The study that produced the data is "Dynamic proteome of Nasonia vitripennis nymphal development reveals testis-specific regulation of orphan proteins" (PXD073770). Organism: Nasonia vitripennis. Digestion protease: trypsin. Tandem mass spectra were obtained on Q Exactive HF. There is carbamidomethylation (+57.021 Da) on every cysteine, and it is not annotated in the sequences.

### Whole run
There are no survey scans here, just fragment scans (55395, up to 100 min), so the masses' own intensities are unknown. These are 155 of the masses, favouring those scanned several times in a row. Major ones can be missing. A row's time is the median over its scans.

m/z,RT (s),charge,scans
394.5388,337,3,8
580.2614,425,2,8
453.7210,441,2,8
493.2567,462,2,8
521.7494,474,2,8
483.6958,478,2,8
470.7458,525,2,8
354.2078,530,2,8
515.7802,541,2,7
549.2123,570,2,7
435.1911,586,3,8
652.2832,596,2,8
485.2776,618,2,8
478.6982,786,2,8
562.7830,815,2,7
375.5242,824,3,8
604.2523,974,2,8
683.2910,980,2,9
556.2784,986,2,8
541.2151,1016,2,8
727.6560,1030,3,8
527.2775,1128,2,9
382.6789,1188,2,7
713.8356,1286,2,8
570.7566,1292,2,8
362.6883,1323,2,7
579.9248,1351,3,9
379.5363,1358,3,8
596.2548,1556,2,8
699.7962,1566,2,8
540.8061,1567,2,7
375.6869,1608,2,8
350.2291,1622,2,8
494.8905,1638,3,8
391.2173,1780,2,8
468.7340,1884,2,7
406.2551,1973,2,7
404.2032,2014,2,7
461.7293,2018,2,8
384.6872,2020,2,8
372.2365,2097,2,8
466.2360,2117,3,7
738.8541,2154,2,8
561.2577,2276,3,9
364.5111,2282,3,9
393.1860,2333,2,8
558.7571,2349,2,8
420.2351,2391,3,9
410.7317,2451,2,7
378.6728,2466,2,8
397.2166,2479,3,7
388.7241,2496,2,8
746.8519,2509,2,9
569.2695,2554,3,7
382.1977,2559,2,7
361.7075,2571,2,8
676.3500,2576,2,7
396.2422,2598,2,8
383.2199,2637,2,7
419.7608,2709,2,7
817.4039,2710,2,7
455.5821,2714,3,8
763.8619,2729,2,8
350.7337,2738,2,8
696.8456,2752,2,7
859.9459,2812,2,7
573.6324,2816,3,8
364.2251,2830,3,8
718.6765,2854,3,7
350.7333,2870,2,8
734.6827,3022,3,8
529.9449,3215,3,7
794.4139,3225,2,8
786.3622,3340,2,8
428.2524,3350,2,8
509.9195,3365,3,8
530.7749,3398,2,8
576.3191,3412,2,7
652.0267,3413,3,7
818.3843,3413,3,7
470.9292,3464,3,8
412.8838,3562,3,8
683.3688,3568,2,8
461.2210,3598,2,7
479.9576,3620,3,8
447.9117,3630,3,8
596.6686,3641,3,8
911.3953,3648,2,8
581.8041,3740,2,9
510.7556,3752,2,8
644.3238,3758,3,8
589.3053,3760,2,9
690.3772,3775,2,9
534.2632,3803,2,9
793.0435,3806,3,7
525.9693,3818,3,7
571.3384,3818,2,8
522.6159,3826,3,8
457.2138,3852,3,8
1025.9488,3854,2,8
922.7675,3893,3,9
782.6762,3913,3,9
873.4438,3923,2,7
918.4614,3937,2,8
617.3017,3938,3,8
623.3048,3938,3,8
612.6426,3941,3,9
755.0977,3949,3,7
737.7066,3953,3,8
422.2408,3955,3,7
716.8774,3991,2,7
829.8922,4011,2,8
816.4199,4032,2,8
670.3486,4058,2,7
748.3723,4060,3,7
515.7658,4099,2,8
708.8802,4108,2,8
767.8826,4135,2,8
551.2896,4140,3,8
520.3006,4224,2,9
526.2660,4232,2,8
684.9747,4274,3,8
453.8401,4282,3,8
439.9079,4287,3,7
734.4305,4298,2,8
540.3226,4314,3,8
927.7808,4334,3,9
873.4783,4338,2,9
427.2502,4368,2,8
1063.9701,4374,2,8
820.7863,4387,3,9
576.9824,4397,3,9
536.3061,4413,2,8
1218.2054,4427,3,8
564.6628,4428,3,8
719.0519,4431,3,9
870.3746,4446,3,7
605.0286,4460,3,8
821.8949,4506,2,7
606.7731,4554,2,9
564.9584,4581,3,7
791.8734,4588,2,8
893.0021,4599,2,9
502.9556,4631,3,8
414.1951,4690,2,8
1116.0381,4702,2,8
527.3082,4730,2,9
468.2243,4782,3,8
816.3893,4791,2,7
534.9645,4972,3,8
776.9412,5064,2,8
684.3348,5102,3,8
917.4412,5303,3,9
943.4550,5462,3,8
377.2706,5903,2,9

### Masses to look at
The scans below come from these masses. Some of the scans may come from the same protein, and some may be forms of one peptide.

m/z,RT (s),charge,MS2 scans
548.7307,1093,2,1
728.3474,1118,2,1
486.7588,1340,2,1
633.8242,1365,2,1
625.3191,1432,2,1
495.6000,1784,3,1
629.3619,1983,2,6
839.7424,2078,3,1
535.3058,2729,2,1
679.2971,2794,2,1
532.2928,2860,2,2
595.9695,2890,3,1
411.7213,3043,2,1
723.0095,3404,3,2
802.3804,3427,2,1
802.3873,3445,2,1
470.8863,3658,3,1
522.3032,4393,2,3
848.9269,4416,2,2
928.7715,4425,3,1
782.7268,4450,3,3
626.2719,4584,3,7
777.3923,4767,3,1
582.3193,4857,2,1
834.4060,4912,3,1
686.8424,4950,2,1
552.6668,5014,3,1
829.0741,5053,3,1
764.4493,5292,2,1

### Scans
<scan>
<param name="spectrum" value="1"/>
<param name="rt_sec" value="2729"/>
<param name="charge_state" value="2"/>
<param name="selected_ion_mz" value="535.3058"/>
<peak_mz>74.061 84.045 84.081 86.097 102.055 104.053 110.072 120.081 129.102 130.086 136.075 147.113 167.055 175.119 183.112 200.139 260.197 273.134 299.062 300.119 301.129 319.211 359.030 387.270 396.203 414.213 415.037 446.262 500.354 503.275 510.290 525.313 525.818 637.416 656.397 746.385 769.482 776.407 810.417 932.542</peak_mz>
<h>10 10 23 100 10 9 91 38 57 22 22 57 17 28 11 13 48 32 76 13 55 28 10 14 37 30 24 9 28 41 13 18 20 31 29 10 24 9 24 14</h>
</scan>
Explained peaks: 84.081 [Imm-K-17], 86.097 [Imm-L/I], 110.072 [Imm-H], 129.102 [y1-18], 130.086 [y1-17], 136.075 [Imm-Y], 147.113 [y1], 260.197 [y2], 273.134 [a2], 301.129 [b2], 396.203 [b3-18], 414.213 [b3], 446.262 [y4], 510.290 [int. PIADI], 656.397 [y6], 769.482 [y7], 810.417 [b7], 932.542 [y8]
Proposed sequence: HYLPIADIK
Estimated confidence: 99%
From: Beta-hexosaminidase (100115732, A0A7M7GJ25)

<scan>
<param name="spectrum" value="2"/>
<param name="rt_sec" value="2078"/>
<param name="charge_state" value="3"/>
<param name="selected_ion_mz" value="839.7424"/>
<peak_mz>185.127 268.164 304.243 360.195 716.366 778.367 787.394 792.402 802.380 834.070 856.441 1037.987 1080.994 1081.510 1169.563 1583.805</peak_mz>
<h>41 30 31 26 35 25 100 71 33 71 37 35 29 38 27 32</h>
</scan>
Explained peaks: 185.127 [b2], 268.164 [b3-18], 360.195 [y3], 716.366 [y6], 778.367 [y22^3], 787.394 [y7], 792.402 [y15^2], 834.070 [prec-17^3], 856.441 [y16^2], 1080.994 [y20^2], 1169.563 [y11], 1583.805 [y15]
Proposed sequence: LATASDCSKPVAFSGTHANIENAR
Estimated confidence: 90%
From: C1q-like venom protein (100115426, B8Y9E1)

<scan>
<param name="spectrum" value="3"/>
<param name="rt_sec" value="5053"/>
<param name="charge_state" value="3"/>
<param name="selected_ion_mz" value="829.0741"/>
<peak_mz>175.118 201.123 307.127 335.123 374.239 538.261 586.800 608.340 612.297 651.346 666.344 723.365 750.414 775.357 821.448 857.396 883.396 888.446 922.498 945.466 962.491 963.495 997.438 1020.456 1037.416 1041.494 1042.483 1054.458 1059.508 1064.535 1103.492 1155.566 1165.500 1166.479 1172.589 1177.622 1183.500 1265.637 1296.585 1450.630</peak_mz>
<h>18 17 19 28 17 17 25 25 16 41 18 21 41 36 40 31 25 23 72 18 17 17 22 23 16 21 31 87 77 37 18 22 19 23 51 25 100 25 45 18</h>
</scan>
Explained peaks: 175.118 [y1], 538.261 [y4], 651.346 [y5], 750.414 [y6], 821.448 [y7], 857.396 [b8], 922.498 [y8], 1020.456 [b9], 1103.492 [b10-18], 1265.637 [y11], 1450.630 [b13]
Proposed sequence: GAYHPSMIYTVDDITAVIEYAR
Estimated confidence: 90%
From: Beta-hexosaminidase (100115732, A0A7M7GJ25)

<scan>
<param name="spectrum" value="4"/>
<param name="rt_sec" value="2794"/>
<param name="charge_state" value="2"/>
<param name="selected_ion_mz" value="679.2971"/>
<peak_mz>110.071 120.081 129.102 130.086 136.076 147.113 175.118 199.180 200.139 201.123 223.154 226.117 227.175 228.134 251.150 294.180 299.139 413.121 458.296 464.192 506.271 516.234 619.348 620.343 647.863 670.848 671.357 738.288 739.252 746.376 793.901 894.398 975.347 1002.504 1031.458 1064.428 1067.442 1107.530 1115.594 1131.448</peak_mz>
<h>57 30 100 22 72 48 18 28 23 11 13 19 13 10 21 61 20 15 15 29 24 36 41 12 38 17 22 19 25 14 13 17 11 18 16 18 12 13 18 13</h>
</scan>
Explained peaks: 110.071 [Imm-H], 120.081 [Imm-F], 129.102 [y1-18], 130.086 [y1-17], 136.076 [Imm-Y], 147.113 [y1], 294.180 [y2], 299.139 [a2], 413.121 [int. HCD], 464.192 [b3], 516.234 [y8^2], 619.348 [y5], 739.252 [b5], 894.398 [y7], 1031.458 [y8]
Proposed sequence: YYHCDPLDFK
Estimated confidence: 99%
From: Beta-hexosaminidase (100115732, A0A7M7GJ25)

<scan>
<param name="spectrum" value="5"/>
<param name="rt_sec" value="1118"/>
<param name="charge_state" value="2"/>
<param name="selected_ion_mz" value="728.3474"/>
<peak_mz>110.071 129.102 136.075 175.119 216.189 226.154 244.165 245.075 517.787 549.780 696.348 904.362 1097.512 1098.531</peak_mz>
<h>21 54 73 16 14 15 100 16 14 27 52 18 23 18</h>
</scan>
Explained peaks: no assignments
Proposed sequence: unassigned

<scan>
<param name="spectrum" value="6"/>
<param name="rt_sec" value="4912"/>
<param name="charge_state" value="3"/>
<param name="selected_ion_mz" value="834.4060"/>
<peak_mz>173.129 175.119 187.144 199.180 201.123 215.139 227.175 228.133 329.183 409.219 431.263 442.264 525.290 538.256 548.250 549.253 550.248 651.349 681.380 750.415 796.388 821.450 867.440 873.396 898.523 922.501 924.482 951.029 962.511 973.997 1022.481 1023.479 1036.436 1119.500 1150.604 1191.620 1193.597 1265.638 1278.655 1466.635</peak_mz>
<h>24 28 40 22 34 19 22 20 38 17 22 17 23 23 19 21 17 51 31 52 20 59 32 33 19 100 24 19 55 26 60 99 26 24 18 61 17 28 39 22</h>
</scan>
Relative to scan 3, this peptide measures about 16.00 Da heavier. Recurring here: scan 3's y1, y4, y5, y6, y7, y8 and y11. Shifted by that mass: scan 3's b8 to 873.396, b9 to 1036.436, b13 to 1466.635.
Explained peaks: 175.119 [y1], 409.219 [y3], 538.256 [y4], 651.349 [y5], 750.415 [y6], 821.450 [y7], 873.396 [b8], 922.501 [y8], 1036.436 [b9], 1119.500 [b10-18], 1150.604 [y10], 1265.638 [y11], 1466.635 [b13]
Proposed sequence: GAYHPSM[Oxidation]IYTVDDITAVIEYAR
Estimated confidence: 99%
From: Beta-hexosaminidase (100115732, A0A7M7GJ25)

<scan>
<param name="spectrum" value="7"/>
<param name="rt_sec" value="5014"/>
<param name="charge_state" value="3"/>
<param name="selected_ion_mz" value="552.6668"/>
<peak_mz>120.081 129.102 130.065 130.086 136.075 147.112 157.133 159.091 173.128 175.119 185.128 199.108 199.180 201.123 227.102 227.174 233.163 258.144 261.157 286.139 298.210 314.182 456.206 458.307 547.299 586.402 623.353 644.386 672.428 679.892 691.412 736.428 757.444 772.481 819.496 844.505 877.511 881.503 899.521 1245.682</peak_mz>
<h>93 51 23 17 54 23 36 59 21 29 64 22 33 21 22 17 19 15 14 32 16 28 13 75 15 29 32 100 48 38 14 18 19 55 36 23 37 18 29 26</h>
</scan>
Explained peaks: 159.091 [Imm-W], 175.119 [y1], 298.210 [int. IAI], 314.182 [y5-17^2], 458.307 [y4], 644.386 [y5], 844.505 [y7], 881.503 [b9-18], 899.521 [b9]
Proposed sequence: KIAILSADSIWGILR
Estimated confidence: 90%
From: Beta-hexosaminidase (100115732, A0A7M7GJ25)

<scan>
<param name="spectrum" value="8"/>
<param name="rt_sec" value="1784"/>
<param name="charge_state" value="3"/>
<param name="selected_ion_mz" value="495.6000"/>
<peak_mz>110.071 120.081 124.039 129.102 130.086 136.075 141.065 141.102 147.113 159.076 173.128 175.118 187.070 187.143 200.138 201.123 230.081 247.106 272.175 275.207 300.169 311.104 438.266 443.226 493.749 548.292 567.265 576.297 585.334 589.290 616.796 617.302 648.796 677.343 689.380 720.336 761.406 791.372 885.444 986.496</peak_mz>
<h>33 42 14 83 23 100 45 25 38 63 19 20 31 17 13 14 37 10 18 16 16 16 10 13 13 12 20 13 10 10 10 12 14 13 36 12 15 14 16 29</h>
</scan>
Explained peaks: no assignments
Proposed sequence: no peptide assigned

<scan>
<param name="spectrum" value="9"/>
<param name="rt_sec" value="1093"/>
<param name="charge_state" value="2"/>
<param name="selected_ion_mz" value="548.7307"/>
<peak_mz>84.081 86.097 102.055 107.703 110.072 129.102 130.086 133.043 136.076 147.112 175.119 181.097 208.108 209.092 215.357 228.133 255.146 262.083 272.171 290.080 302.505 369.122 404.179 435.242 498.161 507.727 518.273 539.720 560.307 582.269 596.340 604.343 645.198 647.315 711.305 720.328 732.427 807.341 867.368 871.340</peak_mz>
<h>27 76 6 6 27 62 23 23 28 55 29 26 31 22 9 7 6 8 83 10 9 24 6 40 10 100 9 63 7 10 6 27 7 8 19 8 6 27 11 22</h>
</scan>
Explained peaks: 102.055 [Imm-E], 133.043 [Imm-C(cam)], 136.076 [Imm-Y], 175.119 [y1], 208.108 [b2-18], 209.092 [b2-17], 255.146 [y2-17], 262.083 [int. CE-28], 272.171 [y2], 290.080 [int. CE], 369.122 [b3-17], 498.161 [b4-17], 518.273 [y4-64], 539.720 [prec-18^2], 582.269 [y4], 645.198 [b5-17], 647.315 [y5-64], 711.305 [y5], 807.341 [y6-64], 871.340 [y6]
Proposed sequence: QPCEM[Oxidation]YPR
Estimated confidence: 99%
From: Beta-hexosaminidase (100115732, A0A7M7GJ25)

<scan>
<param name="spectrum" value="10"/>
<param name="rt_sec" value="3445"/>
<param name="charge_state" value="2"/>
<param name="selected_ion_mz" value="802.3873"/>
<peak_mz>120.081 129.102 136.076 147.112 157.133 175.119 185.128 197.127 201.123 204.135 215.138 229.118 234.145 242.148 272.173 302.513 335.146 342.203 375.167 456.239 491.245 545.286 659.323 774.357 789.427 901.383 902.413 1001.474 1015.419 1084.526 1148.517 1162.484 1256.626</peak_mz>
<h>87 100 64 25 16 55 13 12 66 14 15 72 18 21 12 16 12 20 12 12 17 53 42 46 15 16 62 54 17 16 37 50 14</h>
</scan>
Explained peaks: 175.119 [y1], 335.146 [y2], 375.167 [int. QM[Oxidation]V], 456.239 [b4], 545.286 [y4], 659.323 [y5], 774.357 [y6], 902.413 [y7], 1001.474 [y8], 1148.517 [y9]
Proposed sequence: VDLQM[Oxidation]VQDNPLCR
Estimated confidence: 90%
From: phenylalanine--tRNA ligase (100124102, A0A7M7G8T4)
Likely interfering peptide: EVLVFNSYCEQSK (2+), giving 147.112 [y1], 229.118 [b2], 234.145 [y2], 342.203 [b3], 491.245 [y4], 1015.419 [y8], 1162.484 [y9]

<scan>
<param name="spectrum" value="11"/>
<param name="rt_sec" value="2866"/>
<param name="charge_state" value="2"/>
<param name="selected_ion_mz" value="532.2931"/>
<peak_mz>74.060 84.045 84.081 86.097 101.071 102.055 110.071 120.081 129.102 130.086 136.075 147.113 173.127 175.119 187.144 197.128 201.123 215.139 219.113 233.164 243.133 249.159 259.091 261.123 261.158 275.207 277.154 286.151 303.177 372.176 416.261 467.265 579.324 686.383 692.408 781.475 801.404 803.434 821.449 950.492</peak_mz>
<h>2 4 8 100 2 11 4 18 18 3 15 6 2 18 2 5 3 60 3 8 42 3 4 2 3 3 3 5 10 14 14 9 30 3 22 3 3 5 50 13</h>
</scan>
Explained peaks: 84.045 [Imm-E-18], 86.097 [Imm-L/I], 101.071 [Imm-Q], 102.055 [Imm-E], 136.075 [Imm-Y], 175.119 [y1], 215.139 [a2], 243.133 [b2], 249.159 [int. LY-28], 259.091 [int. EE], 277.154 [int. LY], 286.151 [y2-17], 303.177 [y2], 372.176 [b3], 416.261 [y3], 579.324 [y4], 692.408 [y5], 803.434 [y6-18], 821.449 [y6], 950.492 [y7]
Proposed sequence: LEELYIQR
Estimated confidence: 99%
From: Beta-hexosaminidase (100115732, A0A7M7GJ25)

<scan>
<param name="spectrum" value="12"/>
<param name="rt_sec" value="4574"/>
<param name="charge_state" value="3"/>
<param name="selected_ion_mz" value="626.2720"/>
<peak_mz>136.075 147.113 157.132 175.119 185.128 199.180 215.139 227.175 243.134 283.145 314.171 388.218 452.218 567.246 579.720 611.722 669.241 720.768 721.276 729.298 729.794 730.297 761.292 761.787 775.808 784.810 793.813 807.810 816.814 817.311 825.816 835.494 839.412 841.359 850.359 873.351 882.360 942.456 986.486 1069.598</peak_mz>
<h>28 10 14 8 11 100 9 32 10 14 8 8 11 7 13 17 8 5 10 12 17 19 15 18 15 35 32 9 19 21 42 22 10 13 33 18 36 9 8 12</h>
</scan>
Explained peaks: no assignments
Proposed sequence: unknown

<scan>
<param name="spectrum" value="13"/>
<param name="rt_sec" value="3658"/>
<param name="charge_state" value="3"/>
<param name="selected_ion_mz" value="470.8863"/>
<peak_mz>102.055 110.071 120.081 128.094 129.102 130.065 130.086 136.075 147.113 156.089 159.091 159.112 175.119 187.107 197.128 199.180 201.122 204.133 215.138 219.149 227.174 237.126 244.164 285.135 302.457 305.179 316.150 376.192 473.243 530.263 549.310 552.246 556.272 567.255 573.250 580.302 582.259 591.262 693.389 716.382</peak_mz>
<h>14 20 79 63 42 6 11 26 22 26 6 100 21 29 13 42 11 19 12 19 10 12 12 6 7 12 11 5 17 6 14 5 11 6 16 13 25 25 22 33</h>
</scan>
Explained peaks: no assignments
Proposed sequence: none found

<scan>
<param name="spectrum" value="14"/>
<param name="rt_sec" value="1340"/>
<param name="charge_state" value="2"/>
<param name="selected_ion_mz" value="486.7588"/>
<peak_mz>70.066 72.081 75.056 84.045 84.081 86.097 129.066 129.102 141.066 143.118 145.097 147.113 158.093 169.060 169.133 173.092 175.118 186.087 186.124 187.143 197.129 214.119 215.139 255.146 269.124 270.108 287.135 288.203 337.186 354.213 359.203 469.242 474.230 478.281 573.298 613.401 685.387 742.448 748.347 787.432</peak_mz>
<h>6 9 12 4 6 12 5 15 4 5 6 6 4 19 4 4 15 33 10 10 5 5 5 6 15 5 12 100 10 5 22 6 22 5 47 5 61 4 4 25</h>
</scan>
Explained peaks: 70.066 [Imm-P], 72.081 [Imm-V], 84.045 [Imm-Q-17], 86.097 [Imm-L/I], 158.093 [a2], 169.060 [b2-17], 175.118 [y1], 186.087 [b2], 187.143 [int. TI-28], 197.129 [int. TI-18], 215.139 [int. TI], 255.146 [y2-17], 269.124 [b3-18], 270.108 [b3-17], 287.135 [b3], 359.203 [y3], 474.230 [y4], 573.298 [y5], 787.432 [y7]
Proposed sequence: GQTIVDSPR
Estimated confidence: 99%
From: Beta-hexosaminidase (100115732, A0A7M7GJ25)

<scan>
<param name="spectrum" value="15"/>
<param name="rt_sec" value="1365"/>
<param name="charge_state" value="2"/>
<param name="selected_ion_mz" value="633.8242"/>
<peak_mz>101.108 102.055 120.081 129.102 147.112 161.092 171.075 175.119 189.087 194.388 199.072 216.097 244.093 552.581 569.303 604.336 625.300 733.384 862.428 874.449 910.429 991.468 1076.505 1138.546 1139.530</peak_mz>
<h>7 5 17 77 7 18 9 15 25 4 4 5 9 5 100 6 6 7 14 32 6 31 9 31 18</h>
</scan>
Explained peaks: no assignments
Proposed sequence: no peptide assigned

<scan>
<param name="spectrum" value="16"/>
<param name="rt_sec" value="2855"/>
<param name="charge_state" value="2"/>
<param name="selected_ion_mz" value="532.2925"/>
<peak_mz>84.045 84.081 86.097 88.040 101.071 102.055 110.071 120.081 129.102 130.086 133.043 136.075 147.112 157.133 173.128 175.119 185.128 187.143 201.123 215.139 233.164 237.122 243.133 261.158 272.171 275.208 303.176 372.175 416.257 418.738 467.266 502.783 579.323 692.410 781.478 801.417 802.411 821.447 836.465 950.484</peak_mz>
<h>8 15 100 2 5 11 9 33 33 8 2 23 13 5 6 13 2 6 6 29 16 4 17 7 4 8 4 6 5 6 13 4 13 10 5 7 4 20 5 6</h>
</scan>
Same precursor as scan 11 and at about the same time. Recurring here: that scan's b3, y1, y2, y3, y4, y5, y6 and y7.
Explained peaks: 84.045 [Imm-E-18], 86.097 [Imm-L/I], 101.071 [Imm-Q], 102.055 [Imm-E], 136.075 [Imm-Y], 175.119 [y1], 215.139 [a2], 243.133 [b2], 303.176 [y2], 372.175 [b3], 416.257 [y3], 579.323 [y4], 692.410 [y5], 821.447 [y6], 950.484 [y7]
Proposed sequence: LEELYIQR
Estimated confidence: 99%
From: Beta-hexosaminidase (100115732, A0A7M7GJ25)

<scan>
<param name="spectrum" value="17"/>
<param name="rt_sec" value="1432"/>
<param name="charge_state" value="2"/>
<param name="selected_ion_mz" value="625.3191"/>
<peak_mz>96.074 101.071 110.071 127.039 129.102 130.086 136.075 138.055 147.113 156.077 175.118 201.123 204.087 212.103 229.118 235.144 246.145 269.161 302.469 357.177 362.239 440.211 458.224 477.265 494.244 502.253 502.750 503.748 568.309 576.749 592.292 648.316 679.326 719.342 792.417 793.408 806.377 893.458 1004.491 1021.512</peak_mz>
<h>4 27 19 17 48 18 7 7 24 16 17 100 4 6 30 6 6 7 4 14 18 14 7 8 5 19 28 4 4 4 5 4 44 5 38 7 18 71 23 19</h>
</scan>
Explained peaks: 101.071 [Imm-Q], 129.102 [y1-18], 130.086 [y1-17], 147.113 [y1], 201.123 [a2], 229.118 [b2], 357.177 [b3], 362.239 [y3], 440.211 [b4-18], 458.224 [b4], 477.265 [y4], 502.253 [y9-18^2], 502.750 [y9-17^2], 592.292 [y5], 679.326 [y6], 792.417 [y7], 893.458 [y8], 1004.491 [y9-17], 1021.512 [y9]
Proposed sequence: DLQTLSDDSKK
Estimated confidence: 99%
From: phenylalanine--tRNA ligase (100124102, A0A7M7G8T4)

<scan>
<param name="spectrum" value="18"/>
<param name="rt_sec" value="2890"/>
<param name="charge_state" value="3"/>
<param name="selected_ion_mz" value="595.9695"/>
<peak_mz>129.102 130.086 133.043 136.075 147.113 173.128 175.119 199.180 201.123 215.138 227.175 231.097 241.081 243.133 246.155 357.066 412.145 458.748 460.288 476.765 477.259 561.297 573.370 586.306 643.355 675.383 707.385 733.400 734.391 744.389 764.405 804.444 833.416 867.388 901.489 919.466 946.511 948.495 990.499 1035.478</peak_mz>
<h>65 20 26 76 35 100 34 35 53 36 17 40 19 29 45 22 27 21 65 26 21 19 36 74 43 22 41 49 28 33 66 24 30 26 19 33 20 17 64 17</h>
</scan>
Explained peaks: 133.043 [Imm-C(cam)], 175.119 [y1], 231.097 [a2], 241.081 [b2-18], 412.145 [b4-18], 460.288 [y4], 573.370 [y5], 643.355 [y11^2], 707.385 [y13^2], 733.400 [y6], 764.405 [y14^2], 804.444 [y7], 867.388 [b8-18], 901.489 [y8], 1035.478 [b10-18]
Proposed sequence: EENGAIRDPACITALR
Estimated confidence: 99%
From: Serine/threonine-protein phosphatase 2A 55 kDa regulatory subunit B (100124058, A0A7M7G8I5)

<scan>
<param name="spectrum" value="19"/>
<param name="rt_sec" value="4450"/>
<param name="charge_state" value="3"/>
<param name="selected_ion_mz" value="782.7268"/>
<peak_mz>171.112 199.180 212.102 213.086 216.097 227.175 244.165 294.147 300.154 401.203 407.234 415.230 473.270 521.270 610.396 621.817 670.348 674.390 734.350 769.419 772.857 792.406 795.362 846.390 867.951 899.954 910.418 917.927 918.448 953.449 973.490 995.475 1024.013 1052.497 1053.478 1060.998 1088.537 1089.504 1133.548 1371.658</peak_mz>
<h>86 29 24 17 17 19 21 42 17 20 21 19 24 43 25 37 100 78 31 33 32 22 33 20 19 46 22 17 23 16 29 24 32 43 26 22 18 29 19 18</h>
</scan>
Explained peaks: 171.112 [b2], 294.147 [y2], 300.154 [b3], 401.203 [b4], 407.234 [y3], 610.396 [y6-64], 674.390 [y6], 792.406 [y14^2], 867.951 [y16-64^2], 899.954 [y16^2], 973.490 [y17^2], 1024.013 [y18^2], 1088.537 [y19^2], 1133.548 [y10], 1371.658 [y12]
Proposed sequence: GLETFSQLVTHSENEPGLIM[Oxidation]K
Estimated confidence: 99%
From: Beta-hexosaminidase (100115732, A0A7M7GJ25)

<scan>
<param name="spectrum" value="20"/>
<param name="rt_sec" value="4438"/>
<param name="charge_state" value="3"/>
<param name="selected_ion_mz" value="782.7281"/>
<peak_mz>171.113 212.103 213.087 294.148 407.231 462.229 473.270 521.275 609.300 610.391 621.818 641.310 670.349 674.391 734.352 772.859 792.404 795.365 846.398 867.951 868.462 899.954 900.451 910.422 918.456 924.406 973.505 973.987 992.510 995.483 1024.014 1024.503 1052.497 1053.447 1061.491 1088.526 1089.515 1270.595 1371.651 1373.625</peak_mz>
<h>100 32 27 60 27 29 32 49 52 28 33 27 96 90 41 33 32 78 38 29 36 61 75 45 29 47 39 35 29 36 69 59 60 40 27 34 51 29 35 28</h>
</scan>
Same precursor as scan 19 and at about the same time. Recurring here: that scan's y2, y3, y6, y12, y14^2, y16^2, y18^2 and y19^2.
Explained peaks: 171.113 [b2], 294.148 [y2], 407.231 [y3], 610.391 [y6-64], 674.391 [y6], 792.404 [y14^2], 867.951 [y16-64^2], 899.954 [y16^2], 900.451 [y8-17], 1024.014 [y18^2], 1088.526 [y19^2], 1270.595 [y11], 1371.651 [y12]
Proposed sequence: GLETFSQLVTHSENEPGLIM[Oxidation]K
Estimated confidence: 99%
From: Beta-hexosaminidase (100115732, A0A7M7GJ25)
Likely interfering peptide: AFVHWYVGEGM[Oxidation]EEGEFSEAR (3+), giving 462.229 [y4], 609.300 [y5], 795.365 [y7], 924.406 [y8], 1053.447 [y9], 1089.515 [b9]

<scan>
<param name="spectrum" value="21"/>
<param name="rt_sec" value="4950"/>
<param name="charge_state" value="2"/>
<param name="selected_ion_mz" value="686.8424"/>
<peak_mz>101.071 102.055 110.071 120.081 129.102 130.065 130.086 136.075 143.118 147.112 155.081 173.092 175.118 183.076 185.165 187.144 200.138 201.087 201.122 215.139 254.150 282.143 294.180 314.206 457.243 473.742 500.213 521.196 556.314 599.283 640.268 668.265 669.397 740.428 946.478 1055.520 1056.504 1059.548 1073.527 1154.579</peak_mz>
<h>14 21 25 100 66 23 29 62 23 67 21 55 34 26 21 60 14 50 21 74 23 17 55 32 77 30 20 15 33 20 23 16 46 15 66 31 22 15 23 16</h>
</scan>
Explained peaks: no assignments
Proposed sequence: no peptide assigned

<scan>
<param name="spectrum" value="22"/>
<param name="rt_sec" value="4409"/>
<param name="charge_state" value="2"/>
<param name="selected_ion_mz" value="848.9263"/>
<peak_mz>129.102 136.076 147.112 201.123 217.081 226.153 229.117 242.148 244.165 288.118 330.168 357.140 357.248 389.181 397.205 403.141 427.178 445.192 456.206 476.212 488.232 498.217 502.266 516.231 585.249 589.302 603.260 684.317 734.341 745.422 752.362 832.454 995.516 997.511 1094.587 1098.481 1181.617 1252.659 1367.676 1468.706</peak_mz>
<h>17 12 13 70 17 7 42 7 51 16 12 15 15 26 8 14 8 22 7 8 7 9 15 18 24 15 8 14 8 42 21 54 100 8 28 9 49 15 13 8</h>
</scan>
Explained peaks: 129.102 [y1-18], 136.076 [Imm-Y], 147.112 [y1], 201.123 [a2], 217.081 [int. TD], 226.153 [y2-18], 229.117 [b2], 242.148 [int. QL], 244.165 [y2], 288.118 [int. TDA], 330.168 [b3], 357.248 [y3], 389.181 [int. PYQ], 427.178 [b4-18], 445.192 [b4], 476.212 [int. SPYQ], 488.232 [a5], 498.217 [b5-18], 502.266 [int. PYQL], 516.231 [b5], 585.249 [b6-18], 603.260 [b6], 684.317 [b7-18], 745.422 [y6], 832.454 [y7], 995.516 [y8], 1094.587 [y9], 1181.617 [y10], 1252.659 [y11], 1367.676 [y12]
Proposed sequence: DITDASVYSPYQLPK
Estimated confidence: 99%
From: 40S ribosomal protein S26 (A0A7M7G8W5)

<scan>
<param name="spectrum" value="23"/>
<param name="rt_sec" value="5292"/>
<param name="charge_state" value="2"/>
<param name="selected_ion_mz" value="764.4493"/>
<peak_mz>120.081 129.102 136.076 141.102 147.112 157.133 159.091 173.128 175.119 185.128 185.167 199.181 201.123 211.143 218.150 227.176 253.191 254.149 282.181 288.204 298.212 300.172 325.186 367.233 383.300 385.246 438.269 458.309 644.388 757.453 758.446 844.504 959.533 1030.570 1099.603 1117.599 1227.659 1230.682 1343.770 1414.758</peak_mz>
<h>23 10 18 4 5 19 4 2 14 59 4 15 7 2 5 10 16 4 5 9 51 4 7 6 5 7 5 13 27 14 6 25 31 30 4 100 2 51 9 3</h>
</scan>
Compared with scan 7, the neutral mass is about 128.09 Da lighter. Recurring here: that scan's y1, y4, y5 and y7.
Explained peaks: 157.133 [a2], 159.091 [Imm-W], 173.128 [int. LS-28], 175.119 [y1], 185.128 [b2], 199.181 [int. IL-28], 201.123 [int. LS], 227.176 [int. IL], 288.204 [y2], 298.212 [b3], 300.172 [int. IW], 385.246 [int. AILS], 458.309 [y4], 644.388 [y5], 844.504 [y7], 959.533 [y8], 1030.570 [y9], 1117.599 [y10], 1230.682 [y11], 1343.770 [y12]
Proposed sequence: IAILSADSIWGILR
Estimated confidence: 99%
From: Beta-hexosaminidase (100115732, A0A7M7GJ25)

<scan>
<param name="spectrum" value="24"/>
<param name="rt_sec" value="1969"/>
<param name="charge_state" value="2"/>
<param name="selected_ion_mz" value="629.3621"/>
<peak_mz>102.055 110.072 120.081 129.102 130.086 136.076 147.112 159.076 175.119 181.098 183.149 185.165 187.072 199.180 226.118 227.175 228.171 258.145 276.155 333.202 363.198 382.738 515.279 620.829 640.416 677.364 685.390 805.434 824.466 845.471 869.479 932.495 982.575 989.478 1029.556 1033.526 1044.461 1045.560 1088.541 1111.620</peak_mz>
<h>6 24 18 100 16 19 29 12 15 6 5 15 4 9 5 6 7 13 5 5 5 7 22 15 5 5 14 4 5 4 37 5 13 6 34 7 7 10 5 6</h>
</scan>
Explained peaks: 129.102 [y1-18], 130.086 [y1-17], 147.112 [y1], 228.171 [b2], 258.145 [y2-17], 515.279 [y9^2], 845.471 [y7], 869.479 [b8], 932.495 [y8], 982.575 [b9], 1029.556 [y9], 1111.620 [y10-17]
Proposed sequence: KVPSITDQIQK with an M+1 precursor
Estimated confidence: 95%
From: phenylalanine--tRNA ligase (100124102, A0A7M7G8T4)

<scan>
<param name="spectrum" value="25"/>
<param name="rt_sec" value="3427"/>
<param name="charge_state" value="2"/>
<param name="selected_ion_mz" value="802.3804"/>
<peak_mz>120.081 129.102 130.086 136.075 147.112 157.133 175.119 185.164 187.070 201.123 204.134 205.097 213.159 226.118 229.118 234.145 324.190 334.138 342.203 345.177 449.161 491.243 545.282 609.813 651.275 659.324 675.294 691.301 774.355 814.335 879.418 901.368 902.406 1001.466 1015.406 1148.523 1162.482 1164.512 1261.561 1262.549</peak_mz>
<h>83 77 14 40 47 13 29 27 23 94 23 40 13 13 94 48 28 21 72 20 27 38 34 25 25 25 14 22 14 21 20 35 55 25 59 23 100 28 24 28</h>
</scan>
Same precursor as scan 10 and at about the same time. Recurring here: scan 10's y1, y4, y5, y6, y7, y8 and y9.
Explained peaks: 175.119 [y1], 545.282 [y4], 659.324 [y5], 774.355 [y6], 902.406 [y7], 1001.466 [y8], 1148.523 [y9]
Proposed sequence: VDLQM[Oxidation]VQDNPLCR
Estimated confidence: 90%
From: phenylalanine--tRNA ligase (100124102, A0A7M7G8T4)
Likely interfering peptide: EVLVFNSYCEQSK (2+), giving 147.112 [y1], 229.118 [b2], 234.145 [y2], 491.243 [y4], 651.275 [y5], 814.335 [y6], 901.368 [y7], 1015.406 [y8], 1162.482 [y9]

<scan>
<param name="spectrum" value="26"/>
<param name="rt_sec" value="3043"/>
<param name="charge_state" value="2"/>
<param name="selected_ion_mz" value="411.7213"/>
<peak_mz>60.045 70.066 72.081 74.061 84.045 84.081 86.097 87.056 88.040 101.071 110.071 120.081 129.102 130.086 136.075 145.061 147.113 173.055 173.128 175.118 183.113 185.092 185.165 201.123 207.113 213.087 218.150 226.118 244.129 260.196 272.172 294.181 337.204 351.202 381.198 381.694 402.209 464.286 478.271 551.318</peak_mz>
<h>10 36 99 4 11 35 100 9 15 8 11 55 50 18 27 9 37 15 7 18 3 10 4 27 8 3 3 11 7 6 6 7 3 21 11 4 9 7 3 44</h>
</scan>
Explained peaks: 60.045 [Imm-S], 72.081 [Imm-V], 84.081 [Imm-K-17], 86.097 [Imm-L/I], 88.040 [a1], 120.081 [Imm-F], 129.102 [y1-18], 130.086 [y1-17], 145.061 [a2], 147.113 [y1], 173.055 [b2], 173.128 [int. SL-28], 183.113 [int. SL-18], 201.123 [int. SL], 244.129 [a3], 294.181 [y2], 351.202 [y3], 464.286 [y4], 551.318 [y5]
Proposed sequence: DGVSLGFK
Estimated confidence: 99%
From: Peptidyl-prolyl cis-trans isomerase (100119486, A0A7M7J2R2)

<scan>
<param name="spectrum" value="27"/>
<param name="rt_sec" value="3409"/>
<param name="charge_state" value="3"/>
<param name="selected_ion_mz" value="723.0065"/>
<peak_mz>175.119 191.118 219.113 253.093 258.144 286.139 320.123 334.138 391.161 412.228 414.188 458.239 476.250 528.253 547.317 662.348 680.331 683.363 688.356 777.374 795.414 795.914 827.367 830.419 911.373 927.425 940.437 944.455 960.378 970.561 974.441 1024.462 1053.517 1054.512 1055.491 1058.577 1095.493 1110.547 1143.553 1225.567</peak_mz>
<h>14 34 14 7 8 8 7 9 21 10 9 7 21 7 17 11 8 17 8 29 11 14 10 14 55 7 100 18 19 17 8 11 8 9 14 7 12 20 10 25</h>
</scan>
Explained peaks: 253.093 [b2], 258.144 [y2-17], 412.228 [y3], 528.253 [y9-17^2], 830.419 [y7], 911.373 [b8], 927.425 [y8-17], 944.455 [y8], 1024.462 [b9], 1054.512 [y9-18], 1055.491 [y9-17], 1095.493 [b10], 1143.553 [y10]
Proposed sequence: HDEVDSLDLAQNFGVDHQK
Estimated confidence: 90%
From: phenylalanine--tRNA ligase (100124102, A0A7M7G8T4)

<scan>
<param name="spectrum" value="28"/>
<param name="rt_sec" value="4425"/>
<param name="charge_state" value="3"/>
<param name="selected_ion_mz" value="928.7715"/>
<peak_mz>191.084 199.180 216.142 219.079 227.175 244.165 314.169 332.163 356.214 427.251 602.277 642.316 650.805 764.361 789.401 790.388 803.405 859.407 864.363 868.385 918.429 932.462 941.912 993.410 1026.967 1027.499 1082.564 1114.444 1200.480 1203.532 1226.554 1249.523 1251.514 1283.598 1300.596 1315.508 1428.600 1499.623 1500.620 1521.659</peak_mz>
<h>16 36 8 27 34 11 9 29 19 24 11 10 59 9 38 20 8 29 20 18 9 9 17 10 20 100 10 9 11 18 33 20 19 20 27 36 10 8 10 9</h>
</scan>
Explained peaks: 191.084 [a2], 219.079 [b2], 332.163 [b3], 868.385 [y16^2], 918.429 [y8], 941.912 [y17^2], 1026.967 [y19^2], 1226.554 [y23^2], 1249.523 [y11], 1521.659 [y14]
Proposed sequence: M[Oxidation]ALGDQVAVFVDSGKTDDSTTFSGYR with an M+1 precursor
Estimated confidence: 90%
From: C1q-like venom protein (100115426, B8Y9E1)

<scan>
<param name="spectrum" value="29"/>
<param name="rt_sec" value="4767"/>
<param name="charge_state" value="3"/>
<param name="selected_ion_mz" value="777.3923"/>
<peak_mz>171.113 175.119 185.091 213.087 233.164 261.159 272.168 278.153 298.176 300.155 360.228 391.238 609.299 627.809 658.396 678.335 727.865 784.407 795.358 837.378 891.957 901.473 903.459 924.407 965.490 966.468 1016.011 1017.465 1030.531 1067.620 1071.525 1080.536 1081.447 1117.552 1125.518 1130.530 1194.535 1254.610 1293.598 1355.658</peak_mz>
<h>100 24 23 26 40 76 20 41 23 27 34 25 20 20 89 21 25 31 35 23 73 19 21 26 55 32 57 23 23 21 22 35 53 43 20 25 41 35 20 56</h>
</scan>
Against scan 19, the neutral mass is about 16.00 Da lighter. The peaks in common include that scan's b2 and b3. Shifted by that mass, divided by the ion's charge: that scan's y3 to 391.238, y6 to 658.396, y10 to 1117.552, y12 to 1355.658, y14^2 to 784.407.
Explained peaks: 171.113 [b2], 278.153 [y2], 300.155 [b3], 391.238 [y3], 627.809 [y11^2], 658.396 [y6], 678.335 [y12^2], 727.865 [y13^2], 784.407 [y14^2], 891.957 [y16^2], 901.473 [y8], 965.490 [y17^2], 1016.011 [y18^2], 1030.531 [y9], 1071.525 [y19-18^2], 1080.536 [y19^2], 1117.552 [y10], 1254.610 [y11], 1355.658 [y12]
Proposed sequence: GLETFSQLVTHSENEPGLIMK
Estimated confidence: 99%
From: Beta-hexosaminidase (100115732, A0A7M7GJ25)

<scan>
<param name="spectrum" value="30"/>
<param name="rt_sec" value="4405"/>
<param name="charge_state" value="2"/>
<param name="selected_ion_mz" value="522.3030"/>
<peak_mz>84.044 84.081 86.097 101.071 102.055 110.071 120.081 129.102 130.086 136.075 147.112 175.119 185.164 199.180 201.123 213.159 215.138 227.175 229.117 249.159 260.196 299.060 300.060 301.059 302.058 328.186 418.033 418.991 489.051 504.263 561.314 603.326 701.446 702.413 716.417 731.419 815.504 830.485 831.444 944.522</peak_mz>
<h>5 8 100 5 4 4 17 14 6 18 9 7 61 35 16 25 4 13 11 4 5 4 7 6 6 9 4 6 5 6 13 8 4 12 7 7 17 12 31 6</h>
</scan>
Explained peaks: 84.044 [Imm-E-18], 84.081 [Imm-K-17], 86.097 [Imm-L/I], 102.055 [Imm-E], 129.102 [y1-18], 130.086 [y1-17], 147.112 [y1], 185.164 [a2], 201.123 [int. LD-28], 213.159 [b2], 229.117 [int. LD], 260.196 [y2], 328.186 [b3], 504.263 [y4], 716.417 [y6], 831.444 [y7], 944.522 [y8]
Proposed sequence: VLDIVDELK
Estimated confidence: 99%
From: Beta-hexosaminidase (100115732, A0A7M7GJ25)

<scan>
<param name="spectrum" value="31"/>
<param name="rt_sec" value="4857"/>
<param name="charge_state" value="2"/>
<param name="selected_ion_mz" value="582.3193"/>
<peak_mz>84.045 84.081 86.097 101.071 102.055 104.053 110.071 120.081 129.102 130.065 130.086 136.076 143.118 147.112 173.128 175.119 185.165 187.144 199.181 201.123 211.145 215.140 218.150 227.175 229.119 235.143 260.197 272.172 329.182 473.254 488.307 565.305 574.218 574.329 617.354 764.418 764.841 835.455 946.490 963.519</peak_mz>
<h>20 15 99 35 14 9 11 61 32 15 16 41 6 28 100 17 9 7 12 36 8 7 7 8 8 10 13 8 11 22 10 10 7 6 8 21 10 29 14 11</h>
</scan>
Explained peaks: 84.045 [Imm-E-18], 84.081 [Imm-K-17], 86.097 [Imm-L/I], 101.071 [Imm-Q], 102.055 [Imm-E], 120.081 [Imm-F], 129.102 [y1-18], 130.086 [y1-17], 147.112 [y1], 173.128 [a2], 199.181 [int. LL-28], 201.123 [b2], 227.175 [int. LL], 229.119 [int. DL], 260.197 [y2], 329.182 [b3], 473.254 [y8-18^2], 488.307 [y4], 617.354 [y5], 764.418 [y6], 835.455 [y7], 946.490 [y8-17], 963.519 [y8]
Proposed sequence: SLQAFEDLLK
Estimated confidence: 99%
From: phenylalanine--tRNA ligase (100124102, A0A7M7G8T4)

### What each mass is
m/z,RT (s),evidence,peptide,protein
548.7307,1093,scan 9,QPCEM[Oxidation]YPR,Beta-hexosaminidase (A0A7M7GJ25)
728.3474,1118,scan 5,not assigned,-
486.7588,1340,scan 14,GQTIVDSPR,Beta-hexosaminidase (A0A7M7GJ25)
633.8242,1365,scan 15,not assigned,-
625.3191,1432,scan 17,DLQTLSDDSKK,phenylalanine--tRNA ligase (A0A7M7G8T4)
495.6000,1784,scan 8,not assigned,-
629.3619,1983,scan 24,KVPSITDQIQK with an M+1 precursor,phenylalanine--tRNA ligase (A0A7M7G8T4)
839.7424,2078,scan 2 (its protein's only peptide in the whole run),LATASDCSKPVAFSGTHANIENAR,C1q-like venom protein (B8Y9E1) (rests on one peptide)
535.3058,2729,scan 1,HYLPIADIK,Beta-hexosaminidase (A0A7M7GJ25)
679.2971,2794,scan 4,YYHCDPLDFK,Beta-hexosaminidase (A0A7M7GJ25)
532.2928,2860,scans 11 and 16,LEELYIQR,Beta-hexosaminidase (A0A7M7GJ25)
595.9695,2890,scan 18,EENGAIRDPACITALR,Serine/threonine-protein phosphatase 2A 55 kDa regulatory subunit B (A0A7M7G8I5)
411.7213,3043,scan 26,DGVSLGFK,Peptidyl-prolyl cis-trans isomerase (A0A7M7J2R2)
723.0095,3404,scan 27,HDEVDSLDLAQNFGVDHQK,phenylalanine--tRNA ligase (A0A7M7G8T4)
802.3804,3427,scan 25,VDLQM[Oxidation]VQDNPLCR,phenylalanine--tRNA ligase (A0A7M7G8T4)
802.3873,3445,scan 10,VDLQM[Oxidation]VQDNPLCR,phenylalanine--tRNA ligase (A0A7M7G8T4)
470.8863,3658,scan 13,not assigned,-
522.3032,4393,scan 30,VLDIVDELK,Beta-hexosaminidase (A0A7M7GJ25)
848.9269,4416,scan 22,DITDASVYSPYQLPK,40S ribosomal protein S26 (A0A7M7G8W5)
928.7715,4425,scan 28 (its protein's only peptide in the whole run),M[Oxidation]ALGDQVAVFVDSGKTDDSTTFSGYR with an M+1 precursor,C1q-like venom protein (B8Y9E1) (rests on one peptide)
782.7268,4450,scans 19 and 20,GLETFSQLVTHSENEPGLIM[Oxidation]K,Beta-hexosaminidase (A0A7M7GJ25)
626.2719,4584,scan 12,not assigned,-
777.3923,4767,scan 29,GLETFSQLVTHSENEPGLIMK,Beta-hexosaminidase (A0A7M7GJ25)
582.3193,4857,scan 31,SLQAFEDLLK,phenylalanine--tRNA ligase (A0A7M7G8T4)
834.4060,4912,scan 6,GAYHPSM[Oxidation]IYTVDDITAVIEYAR,Beta-hexosaminidase (A0A7M7GJ25)
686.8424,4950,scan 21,not assigned,-
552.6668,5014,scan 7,KIAILSADSIWGILR,Beta-hexosaminidase (A0A7M7GJ25)
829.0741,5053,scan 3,GAYHPSMIYTVDDITAVIEYAR,Beta-hexosaminidase (A0A7M7GJ25)
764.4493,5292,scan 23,IAILSADSIWGILR,Beta-hexosaminidase (A0A7M7GJ25)

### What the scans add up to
- Scans 1, 3, 4, 6, 7, 9, 11, 14, 16, 19, 20, 23, 29 and 30: 10 peptides of Beta-hexosaminidase (100115732, A0A7M7GJ25). These scans cover residues 118-125, 143-187, 200-208, 246-267, 372-388 and 451-460 of its 542 residues.
- Scans 2 and 28: 2 peptides of C1q-like venom protein (100115426, B8Y9E1). These scans cover residues 34-57 and 131-156 of its 160 residues.
- Scans 10, 17, 24, 25, 27 and 31: 5 peptides of phenylalanine--tRNA ligase (100124102, A0A7M7G8T4). These scans cover residues 16-34, 41-50, 128-138, 142-152 and 477-489 of its 702 residues.